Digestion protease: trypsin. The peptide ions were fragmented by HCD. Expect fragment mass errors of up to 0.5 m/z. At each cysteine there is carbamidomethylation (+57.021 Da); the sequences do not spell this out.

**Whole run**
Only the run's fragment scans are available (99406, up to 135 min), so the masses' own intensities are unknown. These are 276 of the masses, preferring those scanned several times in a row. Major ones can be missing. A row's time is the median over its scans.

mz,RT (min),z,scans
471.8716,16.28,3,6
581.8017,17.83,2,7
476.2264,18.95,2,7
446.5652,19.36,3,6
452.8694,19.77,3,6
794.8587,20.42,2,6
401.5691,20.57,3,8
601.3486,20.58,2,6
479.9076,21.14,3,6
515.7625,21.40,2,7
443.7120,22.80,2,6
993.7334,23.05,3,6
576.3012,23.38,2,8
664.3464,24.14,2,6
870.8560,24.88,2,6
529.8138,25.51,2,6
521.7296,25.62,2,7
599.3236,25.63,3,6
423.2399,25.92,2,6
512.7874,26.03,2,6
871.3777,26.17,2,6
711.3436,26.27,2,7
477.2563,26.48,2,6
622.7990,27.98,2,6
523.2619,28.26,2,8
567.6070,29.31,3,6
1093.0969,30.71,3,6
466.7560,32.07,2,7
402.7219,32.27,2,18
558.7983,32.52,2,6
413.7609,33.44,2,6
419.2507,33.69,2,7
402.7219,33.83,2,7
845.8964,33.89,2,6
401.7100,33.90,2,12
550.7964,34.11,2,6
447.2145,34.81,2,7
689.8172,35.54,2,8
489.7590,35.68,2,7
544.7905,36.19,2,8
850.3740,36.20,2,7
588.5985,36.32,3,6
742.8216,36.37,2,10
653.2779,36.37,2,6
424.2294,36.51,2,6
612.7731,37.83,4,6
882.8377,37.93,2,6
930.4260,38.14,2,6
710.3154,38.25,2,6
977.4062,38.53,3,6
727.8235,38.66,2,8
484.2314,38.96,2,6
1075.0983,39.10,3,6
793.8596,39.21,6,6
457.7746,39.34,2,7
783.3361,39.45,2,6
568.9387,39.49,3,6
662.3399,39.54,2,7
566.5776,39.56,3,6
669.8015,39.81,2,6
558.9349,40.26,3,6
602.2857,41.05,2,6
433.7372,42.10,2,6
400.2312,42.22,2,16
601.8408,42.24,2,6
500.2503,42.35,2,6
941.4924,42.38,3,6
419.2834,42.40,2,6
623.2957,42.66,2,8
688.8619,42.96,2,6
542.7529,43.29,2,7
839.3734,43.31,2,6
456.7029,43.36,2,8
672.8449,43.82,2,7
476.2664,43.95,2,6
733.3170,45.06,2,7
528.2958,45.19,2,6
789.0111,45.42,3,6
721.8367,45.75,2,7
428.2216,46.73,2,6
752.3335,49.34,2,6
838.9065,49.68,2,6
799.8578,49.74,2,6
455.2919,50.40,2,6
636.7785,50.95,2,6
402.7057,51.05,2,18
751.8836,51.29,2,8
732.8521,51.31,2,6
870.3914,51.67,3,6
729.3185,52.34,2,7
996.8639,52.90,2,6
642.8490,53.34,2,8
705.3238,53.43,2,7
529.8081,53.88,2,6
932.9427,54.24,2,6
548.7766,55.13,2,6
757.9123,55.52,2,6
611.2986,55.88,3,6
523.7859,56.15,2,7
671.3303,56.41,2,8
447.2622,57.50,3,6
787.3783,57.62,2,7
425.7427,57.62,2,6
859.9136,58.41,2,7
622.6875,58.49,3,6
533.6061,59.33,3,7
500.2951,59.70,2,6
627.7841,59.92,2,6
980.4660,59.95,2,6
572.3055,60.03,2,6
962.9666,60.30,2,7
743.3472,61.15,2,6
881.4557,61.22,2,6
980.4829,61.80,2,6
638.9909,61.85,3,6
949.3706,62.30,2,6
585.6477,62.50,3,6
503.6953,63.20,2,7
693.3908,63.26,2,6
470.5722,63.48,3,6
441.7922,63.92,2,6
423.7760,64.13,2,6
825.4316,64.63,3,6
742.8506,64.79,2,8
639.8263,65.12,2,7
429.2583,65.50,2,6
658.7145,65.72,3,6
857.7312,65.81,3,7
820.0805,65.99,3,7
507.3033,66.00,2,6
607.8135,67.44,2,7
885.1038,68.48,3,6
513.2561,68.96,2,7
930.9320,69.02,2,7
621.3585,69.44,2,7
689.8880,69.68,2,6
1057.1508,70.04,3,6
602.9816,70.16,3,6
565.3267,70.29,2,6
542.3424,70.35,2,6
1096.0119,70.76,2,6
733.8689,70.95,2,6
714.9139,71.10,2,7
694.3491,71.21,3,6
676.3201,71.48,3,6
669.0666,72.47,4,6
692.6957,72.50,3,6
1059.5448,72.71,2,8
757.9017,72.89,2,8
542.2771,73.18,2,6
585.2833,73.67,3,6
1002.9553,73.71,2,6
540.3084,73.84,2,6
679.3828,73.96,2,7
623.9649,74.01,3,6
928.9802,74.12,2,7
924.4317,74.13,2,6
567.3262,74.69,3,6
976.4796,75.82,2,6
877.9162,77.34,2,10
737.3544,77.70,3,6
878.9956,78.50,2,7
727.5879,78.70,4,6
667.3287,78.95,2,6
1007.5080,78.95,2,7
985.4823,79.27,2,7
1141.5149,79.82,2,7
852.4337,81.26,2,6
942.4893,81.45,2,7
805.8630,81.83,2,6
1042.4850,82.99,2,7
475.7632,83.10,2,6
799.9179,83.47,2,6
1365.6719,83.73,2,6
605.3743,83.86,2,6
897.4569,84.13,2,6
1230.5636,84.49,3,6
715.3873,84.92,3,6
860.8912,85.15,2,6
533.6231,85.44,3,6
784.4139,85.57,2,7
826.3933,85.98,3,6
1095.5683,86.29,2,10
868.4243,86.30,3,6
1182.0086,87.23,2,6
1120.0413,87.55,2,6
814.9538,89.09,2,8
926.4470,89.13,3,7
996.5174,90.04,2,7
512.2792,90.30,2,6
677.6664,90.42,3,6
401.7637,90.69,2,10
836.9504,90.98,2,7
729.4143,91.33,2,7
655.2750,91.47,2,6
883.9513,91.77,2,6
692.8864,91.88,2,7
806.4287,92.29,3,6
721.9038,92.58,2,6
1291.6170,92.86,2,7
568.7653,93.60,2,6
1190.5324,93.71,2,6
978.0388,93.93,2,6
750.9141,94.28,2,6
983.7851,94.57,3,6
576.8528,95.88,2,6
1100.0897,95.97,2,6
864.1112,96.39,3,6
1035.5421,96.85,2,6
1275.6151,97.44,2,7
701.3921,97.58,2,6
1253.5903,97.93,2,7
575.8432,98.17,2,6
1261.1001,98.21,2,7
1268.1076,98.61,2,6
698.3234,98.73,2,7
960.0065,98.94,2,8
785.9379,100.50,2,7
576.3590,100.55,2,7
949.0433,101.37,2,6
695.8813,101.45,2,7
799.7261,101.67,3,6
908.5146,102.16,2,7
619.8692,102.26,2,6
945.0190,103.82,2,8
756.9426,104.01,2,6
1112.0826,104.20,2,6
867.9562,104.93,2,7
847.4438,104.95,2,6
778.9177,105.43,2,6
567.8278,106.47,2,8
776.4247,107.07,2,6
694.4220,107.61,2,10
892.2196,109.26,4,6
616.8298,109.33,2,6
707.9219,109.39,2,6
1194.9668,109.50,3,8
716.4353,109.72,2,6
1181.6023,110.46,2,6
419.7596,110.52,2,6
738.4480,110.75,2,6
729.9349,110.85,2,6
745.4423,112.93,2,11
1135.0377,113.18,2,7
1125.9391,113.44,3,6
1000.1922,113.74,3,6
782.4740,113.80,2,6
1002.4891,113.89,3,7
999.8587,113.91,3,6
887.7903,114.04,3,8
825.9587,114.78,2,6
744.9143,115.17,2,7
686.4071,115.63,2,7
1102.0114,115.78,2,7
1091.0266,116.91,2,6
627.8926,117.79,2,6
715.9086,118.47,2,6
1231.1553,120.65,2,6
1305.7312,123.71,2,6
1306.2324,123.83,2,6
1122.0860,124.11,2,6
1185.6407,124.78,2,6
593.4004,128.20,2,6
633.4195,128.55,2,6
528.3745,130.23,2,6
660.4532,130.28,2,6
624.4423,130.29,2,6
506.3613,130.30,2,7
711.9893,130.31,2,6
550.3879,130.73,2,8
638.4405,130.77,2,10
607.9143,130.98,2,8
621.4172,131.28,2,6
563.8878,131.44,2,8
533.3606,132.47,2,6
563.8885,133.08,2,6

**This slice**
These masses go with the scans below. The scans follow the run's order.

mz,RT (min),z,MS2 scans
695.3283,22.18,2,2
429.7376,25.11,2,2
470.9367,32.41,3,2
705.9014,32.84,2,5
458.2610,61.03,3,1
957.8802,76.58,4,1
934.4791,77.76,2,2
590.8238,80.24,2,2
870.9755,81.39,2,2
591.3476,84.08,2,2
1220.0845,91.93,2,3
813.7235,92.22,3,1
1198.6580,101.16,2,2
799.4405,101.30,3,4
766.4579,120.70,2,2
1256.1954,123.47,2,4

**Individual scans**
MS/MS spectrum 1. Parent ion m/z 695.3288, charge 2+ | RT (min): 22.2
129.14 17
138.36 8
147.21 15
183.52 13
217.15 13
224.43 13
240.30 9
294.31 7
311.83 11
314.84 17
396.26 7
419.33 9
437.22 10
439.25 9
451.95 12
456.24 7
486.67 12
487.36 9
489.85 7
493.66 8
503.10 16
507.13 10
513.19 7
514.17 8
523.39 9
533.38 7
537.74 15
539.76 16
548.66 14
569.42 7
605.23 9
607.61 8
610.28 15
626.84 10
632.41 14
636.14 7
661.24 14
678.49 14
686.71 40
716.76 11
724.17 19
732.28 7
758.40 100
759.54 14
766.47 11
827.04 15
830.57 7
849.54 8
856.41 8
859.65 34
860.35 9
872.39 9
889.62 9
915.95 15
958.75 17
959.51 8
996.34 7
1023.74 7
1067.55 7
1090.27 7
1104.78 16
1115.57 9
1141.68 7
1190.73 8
First choice: TDSQVTPPADSGSK - fairly confident
Fragment matches: 758.40 is y8 | 686.71 is p-H2O²⁺ | 859.65 is y9 | 129.14 is y1-H2O | 147.21 is y1 | 632.41 is b6 | 759.54 is y8 M+1 | 217.15 is b2 | 513.19 is b5-H2O

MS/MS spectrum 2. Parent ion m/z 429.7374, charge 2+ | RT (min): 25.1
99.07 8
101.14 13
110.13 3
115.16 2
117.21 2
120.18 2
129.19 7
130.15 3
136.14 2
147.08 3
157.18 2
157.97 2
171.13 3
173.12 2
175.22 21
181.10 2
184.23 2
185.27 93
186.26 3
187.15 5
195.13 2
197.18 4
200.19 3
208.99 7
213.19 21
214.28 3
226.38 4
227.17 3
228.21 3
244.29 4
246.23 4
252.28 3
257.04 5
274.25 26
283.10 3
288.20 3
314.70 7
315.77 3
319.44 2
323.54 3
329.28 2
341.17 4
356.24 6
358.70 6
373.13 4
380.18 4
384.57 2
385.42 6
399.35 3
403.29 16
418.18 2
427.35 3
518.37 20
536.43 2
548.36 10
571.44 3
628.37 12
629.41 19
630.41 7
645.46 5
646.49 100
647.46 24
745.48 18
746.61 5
First choice: LVQDEVR - confident
Fragment matches: 646.49 is y5 | 185.27 is a2 | 274.25 is y2 | 647.46 is y5 M+1 | 175.22 is y1 | 213.19 is b2 | 518.37 is y4 | 629.41 is y5-NH3 | 745.48 is y6 | 403.29 is y3 | 628.37 is y5-H2O | 630.41 is y5-NH3 M+1 | 746.61 is y6 M+1 | 157.18 is y1-H2O

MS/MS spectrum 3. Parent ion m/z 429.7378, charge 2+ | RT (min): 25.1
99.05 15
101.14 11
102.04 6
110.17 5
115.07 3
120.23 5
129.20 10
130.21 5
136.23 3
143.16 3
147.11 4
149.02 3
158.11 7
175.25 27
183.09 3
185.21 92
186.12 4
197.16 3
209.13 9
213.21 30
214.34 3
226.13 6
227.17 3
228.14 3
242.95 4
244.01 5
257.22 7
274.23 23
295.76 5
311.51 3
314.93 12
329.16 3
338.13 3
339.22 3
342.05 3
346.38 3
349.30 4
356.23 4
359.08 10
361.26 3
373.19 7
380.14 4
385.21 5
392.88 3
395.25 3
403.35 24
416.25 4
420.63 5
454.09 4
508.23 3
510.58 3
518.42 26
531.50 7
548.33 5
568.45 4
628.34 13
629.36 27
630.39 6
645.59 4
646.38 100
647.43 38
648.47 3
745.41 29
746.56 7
The same precursor as scan 2 and at about the same time. The peaks in common include scan 2's b2, y1, y2, y3, y4, y5 and y6.
First choice: LVQDEVR - confident
Fragment matches: 646.38 is y5 | 185.21 is a2 | 647.43 is y5 M+1 | 213.21 is b2 | 745.41 is y6 | 175.25 is y1 | 629.36 is y5-NH3 | 518.42 is y4 | 403.35 is y3 | 274.23 is y2 | 628.34 is y5-H2O | 314.93 is y5-H2O²⁺ | 746.56 is y6 M+1 | 158.11 is y1-NH3 | 257.22 is y2-NH3 | 630.39 is y5-NH3 M+1

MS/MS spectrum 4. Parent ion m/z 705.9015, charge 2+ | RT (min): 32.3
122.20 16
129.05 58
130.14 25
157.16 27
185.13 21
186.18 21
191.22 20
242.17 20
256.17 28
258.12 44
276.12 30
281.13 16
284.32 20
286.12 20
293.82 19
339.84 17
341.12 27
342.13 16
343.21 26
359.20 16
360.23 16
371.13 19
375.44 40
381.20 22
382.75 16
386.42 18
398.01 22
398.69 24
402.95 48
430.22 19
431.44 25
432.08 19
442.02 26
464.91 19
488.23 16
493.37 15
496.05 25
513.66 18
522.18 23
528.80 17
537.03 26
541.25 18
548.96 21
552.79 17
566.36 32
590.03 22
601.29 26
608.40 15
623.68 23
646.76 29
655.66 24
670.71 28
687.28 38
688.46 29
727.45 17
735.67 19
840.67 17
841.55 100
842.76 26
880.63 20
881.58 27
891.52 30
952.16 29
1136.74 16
First choice: ALAEGKPQQIVEK - confident
Fragment matches: 841.55 is y7 | 129.05 is y1-H2O | 258.12 is y2-H2O | 375.44 is y3 | 276.12 is y2 | 256.17 is b3 | 157.16 is a2 | 185.13 is b2 | 488.23 is y4

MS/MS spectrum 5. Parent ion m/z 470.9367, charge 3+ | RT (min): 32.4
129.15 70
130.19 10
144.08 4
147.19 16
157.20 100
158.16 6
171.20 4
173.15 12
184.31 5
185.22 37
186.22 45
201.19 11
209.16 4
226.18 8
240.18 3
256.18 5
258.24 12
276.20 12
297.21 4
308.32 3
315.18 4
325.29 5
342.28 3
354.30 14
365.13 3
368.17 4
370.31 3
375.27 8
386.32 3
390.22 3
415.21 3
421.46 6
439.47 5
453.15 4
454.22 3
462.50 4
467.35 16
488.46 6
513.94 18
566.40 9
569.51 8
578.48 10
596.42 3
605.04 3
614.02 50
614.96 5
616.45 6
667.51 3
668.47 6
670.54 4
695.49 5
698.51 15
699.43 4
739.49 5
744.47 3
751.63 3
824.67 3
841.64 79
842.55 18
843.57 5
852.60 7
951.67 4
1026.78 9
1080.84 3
The same neutral mass as scan 4, at another charge and at about the same time. Shared peaks include that scan's b2, b3, y2, y3, y4 and y7.
First choice: ALAEGKPQQIVEK - confident
Fragment matches: 157.20 is a2 | 841.64 is y7 | 129.15 is y1-H2O | 614.02 is y11²⁺ | 185.22 is b2 | 842.55 is y7 M+1 | 513.94 is y9²⁺ | 147.19 is y1 | 258.24 is y2-H2O | 276.20 is y2 | 578.48 is y10²⁺ | 1026.78 is y9 | 569.51 is y10-H2O²⁺ | 375.27 is y3 | 488.46 is y4 | 616.45 is y5 | 421.46 is y7²⁺ | 256.18 is b3 | 462.50 is b9²⁺ | 951.67 is y8-H2O | 670.54 is y12²⁺ | 744.47 is y6 | 667.51 is b7

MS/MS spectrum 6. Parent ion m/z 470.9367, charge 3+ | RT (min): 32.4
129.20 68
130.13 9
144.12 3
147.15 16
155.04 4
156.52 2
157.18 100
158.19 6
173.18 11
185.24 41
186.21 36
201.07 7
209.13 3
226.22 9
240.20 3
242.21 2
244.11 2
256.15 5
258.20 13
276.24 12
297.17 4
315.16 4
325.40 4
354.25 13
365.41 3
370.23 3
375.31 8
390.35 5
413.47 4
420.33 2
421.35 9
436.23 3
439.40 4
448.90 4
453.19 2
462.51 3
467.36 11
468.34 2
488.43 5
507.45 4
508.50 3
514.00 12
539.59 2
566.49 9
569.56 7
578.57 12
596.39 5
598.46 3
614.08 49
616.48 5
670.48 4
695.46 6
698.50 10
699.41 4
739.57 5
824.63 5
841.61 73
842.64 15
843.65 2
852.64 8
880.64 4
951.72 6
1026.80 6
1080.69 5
The same precursor as scan 5 and at about the same time. Shared peaks include scan 5's y5, y7, y7²⁺, y9, y9²⁺, y10²⁺, y11²⁺ and y12²⁺.
First choice: ALAEGKPQQIVEK - confident
Fragment matches: 157.18 is a2 | 841.61 is y7 | 129.20 is y1-H2O | 614.08 is y11²⁺ | 185.24 is b2 | 147.15 is y1 | 842.64 is y7 M+1 | 258.20 is y2-H2O | 276.24 is y2 | 514.00 is y9²⁺ | 578.57 is y10²⁺ | 421.35 is y7²⁺ | 375.31 is y3 | 1026.80 is y9 | 256.15 is b3 | 616.48 is y5 | 488.43 is y4 | 670.48 is y12²⁺ | 462.51 is b9²⁺ | 598.46 is y5-H2O

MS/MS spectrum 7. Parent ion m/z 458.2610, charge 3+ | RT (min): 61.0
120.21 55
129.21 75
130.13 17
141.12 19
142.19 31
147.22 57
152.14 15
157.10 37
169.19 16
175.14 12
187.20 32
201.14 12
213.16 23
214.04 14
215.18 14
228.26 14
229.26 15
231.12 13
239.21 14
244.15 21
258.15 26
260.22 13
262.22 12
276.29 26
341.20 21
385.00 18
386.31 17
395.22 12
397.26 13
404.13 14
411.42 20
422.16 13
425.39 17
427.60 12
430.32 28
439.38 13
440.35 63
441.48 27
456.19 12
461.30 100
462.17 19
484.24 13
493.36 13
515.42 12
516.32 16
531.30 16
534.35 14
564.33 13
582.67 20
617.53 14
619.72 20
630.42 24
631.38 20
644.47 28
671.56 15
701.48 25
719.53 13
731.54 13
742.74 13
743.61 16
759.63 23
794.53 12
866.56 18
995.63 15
First choice: LTGVDKDLAEAIK - confident
Fragment matches: 129.21 is y1-H2O | 147.22 is y1 | 187.20 is a2 | 644.47 is y6 | 630.42 is y12²⁺ | 759.63 is y7 | 531.30 is y5 | 260.22 is y2 | 422.16 is b8²⁺

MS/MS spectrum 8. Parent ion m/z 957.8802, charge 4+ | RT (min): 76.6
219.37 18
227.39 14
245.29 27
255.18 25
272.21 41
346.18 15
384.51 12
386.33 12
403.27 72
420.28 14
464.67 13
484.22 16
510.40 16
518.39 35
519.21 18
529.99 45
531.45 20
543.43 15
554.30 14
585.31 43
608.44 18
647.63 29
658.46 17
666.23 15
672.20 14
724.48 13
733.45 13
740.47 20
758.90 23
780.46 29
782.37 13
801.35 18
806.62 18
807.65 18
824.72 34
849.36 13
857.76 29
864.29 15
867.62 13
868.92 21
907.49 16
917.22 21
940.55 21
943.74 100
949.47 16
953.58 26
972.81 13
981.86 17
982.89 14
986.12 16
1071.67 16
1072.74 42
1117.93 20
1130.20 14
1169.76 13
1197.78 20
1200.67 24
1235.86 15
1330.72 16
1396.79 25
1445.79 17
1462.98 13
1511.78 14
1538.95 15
First choice: not identified

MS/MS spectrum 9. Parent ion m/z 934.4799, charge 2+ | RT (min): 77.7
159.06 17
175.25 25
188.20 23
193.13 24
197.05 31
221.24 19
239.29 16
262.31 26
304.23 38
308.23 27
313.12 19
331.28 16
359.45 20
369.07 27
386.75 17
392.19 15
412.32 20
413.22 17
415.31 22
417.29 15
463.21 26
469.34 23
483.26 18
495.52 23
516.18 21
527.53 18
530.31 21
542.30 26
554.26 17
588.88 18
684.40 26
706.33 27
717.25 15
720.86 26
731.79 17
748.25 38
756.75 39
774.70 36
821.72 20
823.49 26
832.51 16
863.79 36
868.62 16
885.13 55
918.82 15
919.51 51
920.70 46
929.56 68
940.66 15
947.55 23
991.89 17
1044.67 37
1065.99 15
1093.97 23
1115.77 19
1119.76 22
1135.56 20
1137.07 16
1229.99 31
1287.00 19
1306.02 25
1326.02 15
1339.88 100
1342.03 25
First choice: VPNTGGLNADGVGLALDER - confident
Fragment matches: 929.56 is y9 | 885.13 is y18²⁺ | 304.23 is y2 | 1044.67 is y10 | 197.05 is b2 | 175.25 is y1 | 469.34 is b5 | 1135.56 is b13-NH3 | 412.32 is b4 | 1115.77 is y11

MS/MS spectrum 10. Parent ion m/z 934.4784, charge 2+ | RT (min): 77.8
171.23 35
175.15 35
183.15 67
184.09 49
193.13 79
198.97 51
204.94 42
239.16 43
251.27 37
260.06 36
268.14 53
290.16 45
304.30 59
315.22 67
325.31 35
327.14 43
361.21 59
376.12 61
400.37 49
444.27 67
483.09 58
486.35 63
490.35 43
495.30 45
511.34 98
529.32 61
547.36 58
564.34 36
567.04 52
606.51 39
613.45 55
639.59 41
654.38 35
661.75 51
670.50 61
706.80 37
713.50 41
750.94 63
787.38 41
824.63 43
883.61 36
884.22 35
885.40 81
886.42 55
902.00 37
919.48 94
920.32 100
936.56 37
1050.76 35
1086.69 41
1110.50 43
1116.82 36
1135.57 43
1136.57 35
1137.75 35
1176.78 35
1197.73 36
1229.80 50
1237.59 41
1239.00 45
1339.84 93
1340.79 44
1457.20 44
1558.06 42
First choice: VPNTGGLNADGVGLALDER - leaning
Fragment matches: 304.30 is y2 | 1229.80 is y12 | 824.63 is b9 | 175.15 is y1

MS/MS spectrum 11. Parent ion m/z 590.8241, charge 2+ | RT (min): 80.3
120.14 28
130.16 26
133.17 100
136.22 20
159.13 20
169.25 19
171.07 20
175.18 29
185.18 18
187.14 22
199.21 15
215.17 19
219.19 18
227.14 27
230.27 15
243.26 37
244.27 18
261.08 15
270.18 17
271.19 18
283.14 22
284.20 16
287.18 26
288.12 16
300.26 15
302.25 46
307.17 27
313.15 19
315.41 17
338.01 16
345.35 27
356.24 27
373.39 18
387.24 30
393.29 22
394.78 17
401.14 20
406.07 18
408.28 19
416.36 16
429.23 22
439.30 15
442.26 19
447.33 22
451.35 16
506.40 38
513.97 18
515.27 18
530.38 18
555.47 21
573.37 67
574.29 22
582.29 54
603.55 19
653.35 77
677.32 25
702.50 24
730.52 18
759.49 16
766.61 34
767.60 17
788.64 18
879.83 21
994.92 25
First choice: VSDLLFIM[Oxidation]AR - confident
Fragment matches: 653.35 is y5 | 582.29 is p-H2O²⁺ | 302.25 is b3 | 506.40 is y4 | 766.61 is y6 | 387.24 is a4 | 175.18 is y1 | 120.14 is imm(F) | 393.29 is y3 | 187.14 is b2 | 159.13 is a2 | 169.25 is b2-H2O | 788.64 is b7 | 767.60 is y6 M+1

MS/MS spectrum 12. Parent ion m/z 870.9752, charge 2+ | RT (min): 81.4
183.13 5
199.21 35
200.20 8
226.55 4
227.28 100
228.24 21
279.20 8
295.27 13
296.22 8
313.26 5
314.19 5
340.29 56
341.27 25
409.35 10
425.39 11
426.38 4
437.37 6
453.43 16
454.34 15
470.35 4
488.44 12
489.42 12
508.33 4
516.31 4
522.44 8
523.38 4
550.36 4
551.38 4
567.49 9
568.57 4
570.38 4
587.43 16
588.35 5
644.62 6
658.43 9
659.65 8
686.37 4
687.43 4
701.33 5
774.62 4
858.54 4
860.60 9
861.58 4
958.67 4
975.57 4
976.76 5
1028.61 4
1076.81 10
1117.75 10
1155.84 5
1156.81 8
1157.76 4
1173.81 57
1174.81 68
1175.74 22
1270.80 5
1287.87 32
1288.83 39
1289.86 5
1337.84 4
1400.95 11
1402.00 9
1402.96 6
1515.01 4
First choice: ILLIN[Deamidated]PTDSDAVGNAVK - leaning or ILLINPTDSDAVGN[Deamidated]AVK - doubtful
Fragment matches (first sequence): 227.28 is b2 | 1173.81 is y12 | 340.29 is b3 | 1288.83 is y13 | 199.21 is a2 | 453.43 is b4 | 587.43 is y6 | 488.44 is y5 | 425.39 is a4 | 1076.81 is y11 | 658.43 is y7 | 860.60 is y9 | 1156.81 is y12-NH3 | 1270.80 is y13-H2O | 1155.84 is y12-H2O | 1289.86 is y13 M+1 | 588.35 is y6 M+1 | 551.38 is b5-NH3 | 1515.01 is y15 | 470.35 is y5-H2O | 861.58 is y9 M+1 | 550.36 is b5-H2O | 958.67 is y10-NH3 | 1157.76 is y12-NH3 M+1 | 570.38 is y6-NH3 | 975.57 is y10

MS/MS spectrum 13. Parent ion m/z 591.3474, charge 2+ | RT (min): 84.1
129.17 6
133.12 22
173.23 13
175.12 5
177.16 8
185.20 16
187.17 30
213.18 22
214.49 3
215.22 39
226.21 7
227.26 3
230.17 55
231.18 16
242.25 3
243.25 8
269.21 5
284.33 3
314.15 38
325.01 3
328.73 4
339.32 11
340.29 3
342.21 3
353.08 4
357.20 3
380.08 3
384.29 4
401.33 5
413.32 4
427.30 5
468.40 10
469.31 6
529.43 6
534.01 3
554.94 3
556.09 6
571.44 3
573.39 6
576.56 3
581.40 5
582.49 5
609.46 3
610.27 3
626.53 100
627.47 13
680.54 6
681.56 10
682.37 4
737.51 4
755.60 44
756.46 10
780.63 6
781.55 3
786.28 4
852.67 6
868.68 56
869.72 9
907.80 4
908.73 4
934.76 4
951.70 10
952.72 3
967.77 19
First choice: DVVIEPGALLR - confident
Fragment matches: 626.53 is y6 | 868.68 is y8 | 755.60 is y7 | 215.22 is b2 | 314.15 is b3 or y6²⁺ | 187.17 is a2 | 967.77 is y9 | 627.47 is y6 M+1 | 756.46 is y7 M+1 | 869.72 is y8 M+1 | 529.43 is y5 | 582.49 is p-H2O²⁺ | 427.30 is b4 | 175.12 is y1 | 401.33 is y3 | 384.29 is y3-NH3 | 737.51 is y7-H2O | 534.01 is y10²⁺ | 609.46 is y6-NH3 | 781.55 is b8

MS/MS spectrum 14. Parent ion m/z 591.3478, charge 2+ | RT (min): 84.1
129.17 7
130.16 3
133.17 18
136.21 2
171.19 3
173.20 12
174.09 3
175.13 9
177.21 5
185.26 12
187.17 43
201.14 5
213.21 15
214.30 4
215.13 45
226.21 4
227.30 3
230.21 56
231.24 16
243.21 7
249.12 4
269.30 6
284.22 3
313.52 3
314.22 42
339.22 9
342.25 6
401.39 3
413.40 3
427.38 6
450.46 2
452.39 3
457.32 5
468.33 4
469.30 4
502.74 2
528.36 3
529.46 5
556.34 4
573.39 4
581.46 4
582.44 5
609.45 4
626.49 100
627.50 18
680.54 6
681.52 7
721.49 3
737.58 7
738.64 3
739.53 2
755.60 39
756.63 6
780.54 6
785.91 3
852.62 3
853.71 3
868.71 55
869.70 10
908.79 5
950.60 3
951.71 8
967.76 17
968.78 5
The same precursor as scan 13 and at about the same time. Shared peaks include scan 13's b4, y1, y3, y5, y6, y7, y8 and y9.
First choice: DVVIEPGALLR - confident
Fragment matches: 626.49 is y6 | 868.71 is y8 | 215.13 is b2 | 187.17 is a2 | 314.22 is b3 | 755.60 is y7 | 627.50 is y6 M+1 | 967.76 is y9 | 869.70 is y8 M+1 | 175.13 is y1 | 737.58 is y7-H2O | 427.38 is b4 | 756.63 is y7 M+1 | 529.46 is y5 | 968.78 is y9 M+1 | 609.45 is y6-NH3 | 556.34 is b5 | 401.39 is y3 | 950.60 is y9-NH3

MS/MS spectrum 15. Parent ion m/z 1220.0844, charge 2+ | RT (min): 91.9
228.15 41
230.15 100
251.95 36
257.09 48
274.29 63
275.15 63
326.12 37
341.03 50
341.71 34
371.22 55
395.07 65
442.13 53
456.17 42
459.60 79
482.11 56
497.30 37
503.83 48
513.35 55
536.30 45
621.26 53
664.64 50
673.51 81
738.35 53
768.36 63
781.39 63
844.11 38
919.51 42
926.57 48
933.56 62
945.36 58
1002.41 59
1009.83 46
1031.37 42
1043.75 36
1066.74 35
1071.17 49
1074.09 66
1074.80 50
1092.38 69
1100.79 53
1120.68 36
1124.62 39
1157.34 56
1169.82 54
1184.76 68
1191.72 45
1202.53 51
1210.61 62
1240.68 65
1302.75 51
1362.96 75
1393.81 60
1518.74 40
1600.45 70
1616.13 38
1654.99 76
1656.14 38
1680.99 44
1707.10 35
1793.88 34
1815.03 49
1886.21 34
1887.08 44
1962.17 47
First choice: LGPASQACPALATQFSSDTFDVR - fairly confident
Fragment matches: 1654.99 is y15 | 274.29 is y2 | 768.36 is b8-NH3 | 1302.75 is y11 | 1815.03 is y16 | 926.57 is y8 | 536.30 is y4 | 1656.14 is y15 M+1 | 1066.74 is b11 | 1886.21 is y17

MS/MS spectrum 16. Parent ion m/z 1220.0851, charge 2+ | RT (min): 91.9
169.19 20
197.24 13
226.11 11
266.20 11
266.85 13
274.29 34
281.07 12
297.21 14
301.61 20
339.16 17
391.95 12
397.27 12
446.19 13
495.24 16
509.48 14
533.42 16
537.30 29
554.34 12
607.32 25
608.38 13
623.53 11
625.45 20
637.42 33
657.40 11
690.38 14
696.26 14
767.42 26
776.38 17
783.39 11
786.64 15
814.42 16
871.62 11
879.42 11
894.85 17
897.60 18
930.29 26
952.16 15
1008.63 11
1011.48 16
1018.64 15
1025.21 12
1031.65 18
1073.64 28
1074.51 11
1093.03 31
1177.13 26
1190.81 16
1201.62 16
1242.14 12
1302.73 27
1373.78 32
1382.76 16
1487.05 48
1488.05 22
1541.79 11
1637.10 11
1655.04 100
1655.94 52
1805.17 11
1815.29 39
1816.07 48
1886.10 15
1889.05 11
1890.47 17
Same precursor as scan 15 and at about the same time. The peaks in common include that scan's y2, y11, y15 and y17.
First choice: LGPASQACPALATQFSSDTFDVR - confident
Fragment matches: 1655.04 is y15 | 1655.94 is y15 M+1 | 1487.05 is y13 | 274.29 is y2 | 637.42 is y5 | 1373.78 is y12 | 537.30 is b6-NH3 | 1073.64 is y9 | 1302.73 is y11 | 767.42 is b8-H2O | 1488.05 is y13 M+1 | 625.45 is b7 | 1201.62 is y10 | 1886.10 is y17 | 554.34 is b6 | 1074.51 is y9 M+1

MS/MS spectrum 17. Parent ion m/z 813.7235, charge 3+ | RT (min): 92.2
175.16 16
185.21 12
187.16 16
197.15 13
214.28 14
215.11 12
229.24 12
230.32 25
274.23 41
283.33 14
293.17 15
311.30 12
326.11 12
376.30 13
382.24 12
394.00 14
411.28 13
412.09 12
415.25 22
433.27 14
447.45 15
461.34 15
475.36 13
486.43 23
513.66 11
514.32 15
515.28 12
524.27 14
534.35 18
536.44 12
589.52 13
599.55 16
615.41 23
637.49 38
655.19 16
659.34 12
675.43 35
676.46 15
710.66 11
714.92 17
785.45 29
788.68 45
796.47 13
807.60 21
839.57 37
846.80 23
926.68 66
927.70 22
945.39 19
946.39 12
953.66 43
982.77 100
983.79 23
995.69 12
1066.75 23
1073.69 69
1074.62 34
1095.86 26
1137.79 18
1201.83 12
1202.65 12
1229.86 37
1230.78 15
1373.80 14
Same neutral mass as scan 15, in a different charge state and at about the same time. Shared peaks include scan 15's b11, y2, y4 and y8.
First choice: LGPASQACPALATQFSSDTFDVR - confident
Fragment matches: 1073.69 is y9 | 926.68 is y8 | 953.66 is b10 | 274.23 is y2 | 637.49 is y5 | 839.57 is y7 | 1074.62 is y9 M+1 | 785.45 is b8 | 1066.75 is b11 | 927.70 is y8 M+1 | 1137.79 is b12 | 175.16 is y1 | 1373.80 is y12 | 536.44 is y4 | 1201.83 is y10

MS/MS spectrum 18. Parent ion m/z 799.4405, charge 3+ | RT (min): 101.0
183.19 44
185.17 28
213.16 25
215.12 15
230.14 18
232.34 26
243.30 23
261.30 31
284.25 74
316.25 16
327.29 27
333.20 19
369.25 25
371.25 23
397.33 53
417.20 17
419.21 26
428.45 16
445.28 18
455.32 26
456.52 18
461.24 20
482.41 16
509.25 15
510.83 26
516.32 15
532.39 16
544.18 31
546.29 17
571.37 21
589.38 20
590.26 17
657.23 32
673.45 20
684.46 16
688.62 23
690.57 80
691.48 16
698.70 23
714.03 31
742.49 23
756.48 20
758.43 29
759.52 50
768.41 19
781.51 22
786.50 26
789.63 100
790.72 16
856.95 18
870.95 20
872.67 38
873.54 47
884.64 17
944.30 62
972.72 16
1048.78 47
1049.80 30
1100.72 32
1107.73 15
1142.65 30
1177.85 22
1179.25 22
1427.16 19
First choice: LPDAIFVVDPTKEVIAVQEANK - confident
Fragment matches: 944.30 is y17²⁺ | 397.33 is b4 | 759.52 is y7 | 183.19 is a2 | 872.67 is y8 | 1100.72 is y10 | 261.30 is y2 | 742.49 is y7-NH3 | 243.30 is y2-H2O | 688.62 is y6 | 571.37 is y5-H2O | 461.24 is y4 | 870.95 is y16²⁺ | 756.48 is b7 | 589.38 is y5 | 482.41 is a5

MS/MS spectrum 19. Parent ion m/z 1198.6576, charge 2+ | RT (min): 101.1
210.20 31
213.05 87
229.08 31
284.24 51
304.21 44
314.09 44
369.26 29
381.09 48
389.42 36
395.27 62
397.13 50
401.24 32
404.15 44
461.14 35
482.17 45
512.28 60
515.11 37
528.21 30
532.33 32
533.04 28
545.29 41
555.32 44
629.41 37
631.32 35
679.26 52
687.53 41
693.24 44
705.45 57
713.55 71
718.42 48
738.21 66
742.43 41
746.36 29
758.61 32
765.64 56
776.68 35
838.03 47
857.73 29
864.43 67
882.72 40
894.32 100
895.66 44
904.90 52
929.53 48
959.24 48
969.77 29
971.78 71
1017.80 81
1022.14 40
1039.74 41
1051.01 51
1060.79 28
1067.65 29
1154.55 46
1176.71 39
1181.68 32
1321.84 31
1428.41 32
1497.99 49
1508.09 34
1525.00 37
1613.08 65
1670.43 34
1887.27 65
First choice: LPDAIFVVDPTKEVIAVQEANK - fairly confident
Fragment matches: 971.78 is y9 | 1887.27 is y17 | 904.90 is b17²⁺ | 397.13 is b4 | 1525.00 is b14 | 1067.65 is b10 | 369.26 is a4

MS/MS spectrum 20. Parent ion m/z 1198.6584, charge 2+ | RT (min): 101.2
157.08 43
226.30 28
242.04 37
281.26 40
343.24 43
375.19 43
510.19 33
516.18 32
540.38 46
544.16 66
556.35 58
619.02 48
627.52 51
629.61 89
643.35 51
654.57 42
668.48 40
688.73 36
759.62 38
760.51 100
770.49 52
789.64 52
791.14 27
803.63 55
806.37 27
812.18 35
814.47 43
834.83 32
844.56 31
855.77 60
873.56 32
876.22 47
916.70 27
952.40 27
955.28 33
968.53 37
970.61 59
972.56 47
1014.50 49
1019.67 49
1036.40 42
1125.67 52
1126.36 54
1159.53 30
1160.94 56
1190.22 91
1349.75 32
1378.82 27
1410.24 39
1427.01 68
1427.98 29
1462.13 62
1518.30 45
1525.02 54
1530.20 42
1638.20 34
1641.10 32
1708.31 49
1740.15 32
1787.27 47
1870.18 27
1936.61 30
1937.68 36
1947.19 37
First choice: LPDAIFVVDPTKEVIAVQEANK - fairly confident
Fragment matches: 1427.01 is y13 | 855.77 is b8 | 970.61 is b9 | 1525.02 is b14 | 1036.40 is y19²⁺ | 759.62 is y7 | 688.73 is y6 | 1638.20 is b15 | 1641.10 is y15 | 1740.15 is y16 | 1427.98 is y13 M+1 | 1870.18 is y17-NH3 | 952.40 is b9-H2O

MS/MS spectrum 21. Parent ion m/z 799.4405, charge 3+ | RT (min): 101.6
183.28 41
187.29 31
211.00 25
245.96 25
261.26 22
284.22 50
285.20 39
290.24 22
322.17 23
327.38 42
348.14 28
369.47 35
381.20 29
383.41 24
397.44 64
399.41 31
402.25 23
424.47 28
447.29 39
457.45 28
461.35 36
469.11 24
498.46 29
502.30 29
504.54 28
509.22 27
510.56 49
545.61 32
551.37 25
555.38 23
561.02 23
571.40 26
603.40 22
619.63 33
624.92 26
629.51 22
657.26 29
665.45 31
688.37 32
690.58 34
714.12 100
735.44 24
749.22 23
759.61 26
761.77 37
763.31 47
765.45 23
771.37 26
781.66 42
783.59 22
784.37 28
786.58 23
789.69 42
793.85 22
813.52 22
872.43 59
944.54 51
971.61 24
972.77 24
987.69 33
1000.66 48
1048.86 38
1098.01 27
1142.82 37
The same precursor as scan 18. The peaks in common include scan 18's b4, y2, y4, y6, y7 and y8.
First choice: LPDAIFVVDPTKEVIAVQEANK - confident
Fragment matches: 714.12 is y13²⁺ | 397.44 is b4 | 872.43 is y8 | 510.56 is b5 | 1000.66 is y18²⁺ | 763.31 is b14²⁺ | 183.28 is a2 | 461.35 is y4 | 688.37 is y6 | 665.45 is y12²⁺ | 571.40 is y5-H2O | 771.37 is y14²⁺ | 759.61 is y7 | 971.61 is y9 | 793.85 is p-H2O³⁺ | 629.51 is a6 | 261.26 is y2

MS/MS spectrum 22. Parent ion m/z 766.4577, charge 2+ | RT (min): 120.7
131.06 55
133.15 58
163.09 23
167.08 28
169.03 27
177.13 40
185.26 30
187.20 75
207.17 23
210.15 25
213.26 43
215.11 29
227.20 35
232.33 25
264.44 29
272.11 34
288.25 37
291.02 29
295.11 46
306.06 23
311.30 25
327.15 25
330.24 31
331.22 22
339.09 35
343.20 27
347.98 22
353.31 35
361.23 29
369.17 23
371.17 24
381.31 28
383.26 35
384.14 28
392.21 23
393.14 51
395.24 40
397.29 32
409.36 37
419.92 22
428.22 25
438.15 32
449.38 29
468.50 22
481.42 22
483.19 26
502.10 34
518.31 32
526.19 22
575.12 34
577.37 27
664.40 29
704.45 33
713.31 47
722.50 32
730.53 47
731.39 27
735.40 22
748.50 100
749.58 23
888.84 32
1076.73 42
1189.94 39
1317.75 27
First choice: TLGAIEVIAYAVLAK - fairly confident
Fragment matches: 187.20 is a2 | 1076.73 is y10 | 1189.94 is y11 | 272.11 is b3 | 215.11 is b2 | 664.40 is y6 | 343.20 is b4 | 1317.75 is y13 | 428.22 is a5 | 735.40 is y7

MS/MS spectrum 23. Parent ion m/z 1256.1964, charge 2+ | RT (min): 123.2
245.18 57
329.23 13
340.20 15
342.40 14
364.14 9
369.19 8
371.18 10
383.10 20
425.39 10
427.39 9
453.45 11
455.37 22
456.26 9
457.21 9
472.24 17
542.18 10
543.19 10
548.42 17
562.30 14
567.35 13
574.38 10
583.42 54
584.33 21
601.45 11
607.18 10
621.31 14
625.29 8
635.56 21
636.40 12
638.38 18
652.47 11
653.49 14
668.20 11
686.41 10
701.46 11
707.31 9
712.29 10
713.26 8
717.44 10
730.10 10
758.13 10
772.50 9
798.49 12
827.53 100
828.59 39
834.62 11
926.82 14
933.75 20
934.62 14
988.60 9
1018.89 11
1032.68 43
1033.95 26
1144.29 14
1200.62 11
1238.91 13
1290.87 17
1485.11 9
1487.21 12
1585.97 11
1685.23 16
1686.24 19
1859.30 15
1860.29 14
First choice: unassigned

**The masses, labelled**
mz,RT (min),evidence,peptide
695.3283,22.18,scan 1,TDSQVTPPADSGSK
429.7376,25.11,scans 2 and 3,LVQDEVR
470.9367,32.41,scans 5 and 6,ALAEGKPQQIVEK
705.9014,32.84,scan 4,ALAEGKPQQIVEK
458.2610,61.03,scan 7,LTGVDKDLAEAIK
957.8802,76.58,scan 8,unassigned
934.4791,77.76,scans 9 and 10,VPNTGGLNADGVGLALDER
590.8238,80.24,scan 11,VSDLLFIM[Oxidation]AR
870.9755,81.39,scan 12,ILLIN[Deamidated]PTDSDAVGNAVK (site uncertain)
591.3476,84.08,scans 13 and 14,DVVIEPGALLR
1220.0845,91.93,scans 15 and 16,LGPASQACPALATQFSSDTFDVR
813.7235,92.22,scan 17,LGPASQACPALATQFSSDTFDVR
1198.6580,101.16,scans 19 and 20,LPDAIFVVDPTKEVIAVQEANK
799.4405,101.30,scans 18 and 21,LPDAIFVVDPTKEVIAVQEANK
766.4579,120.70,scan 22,TLGAIEVIAYAVLAK
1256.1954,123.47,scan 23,unassigned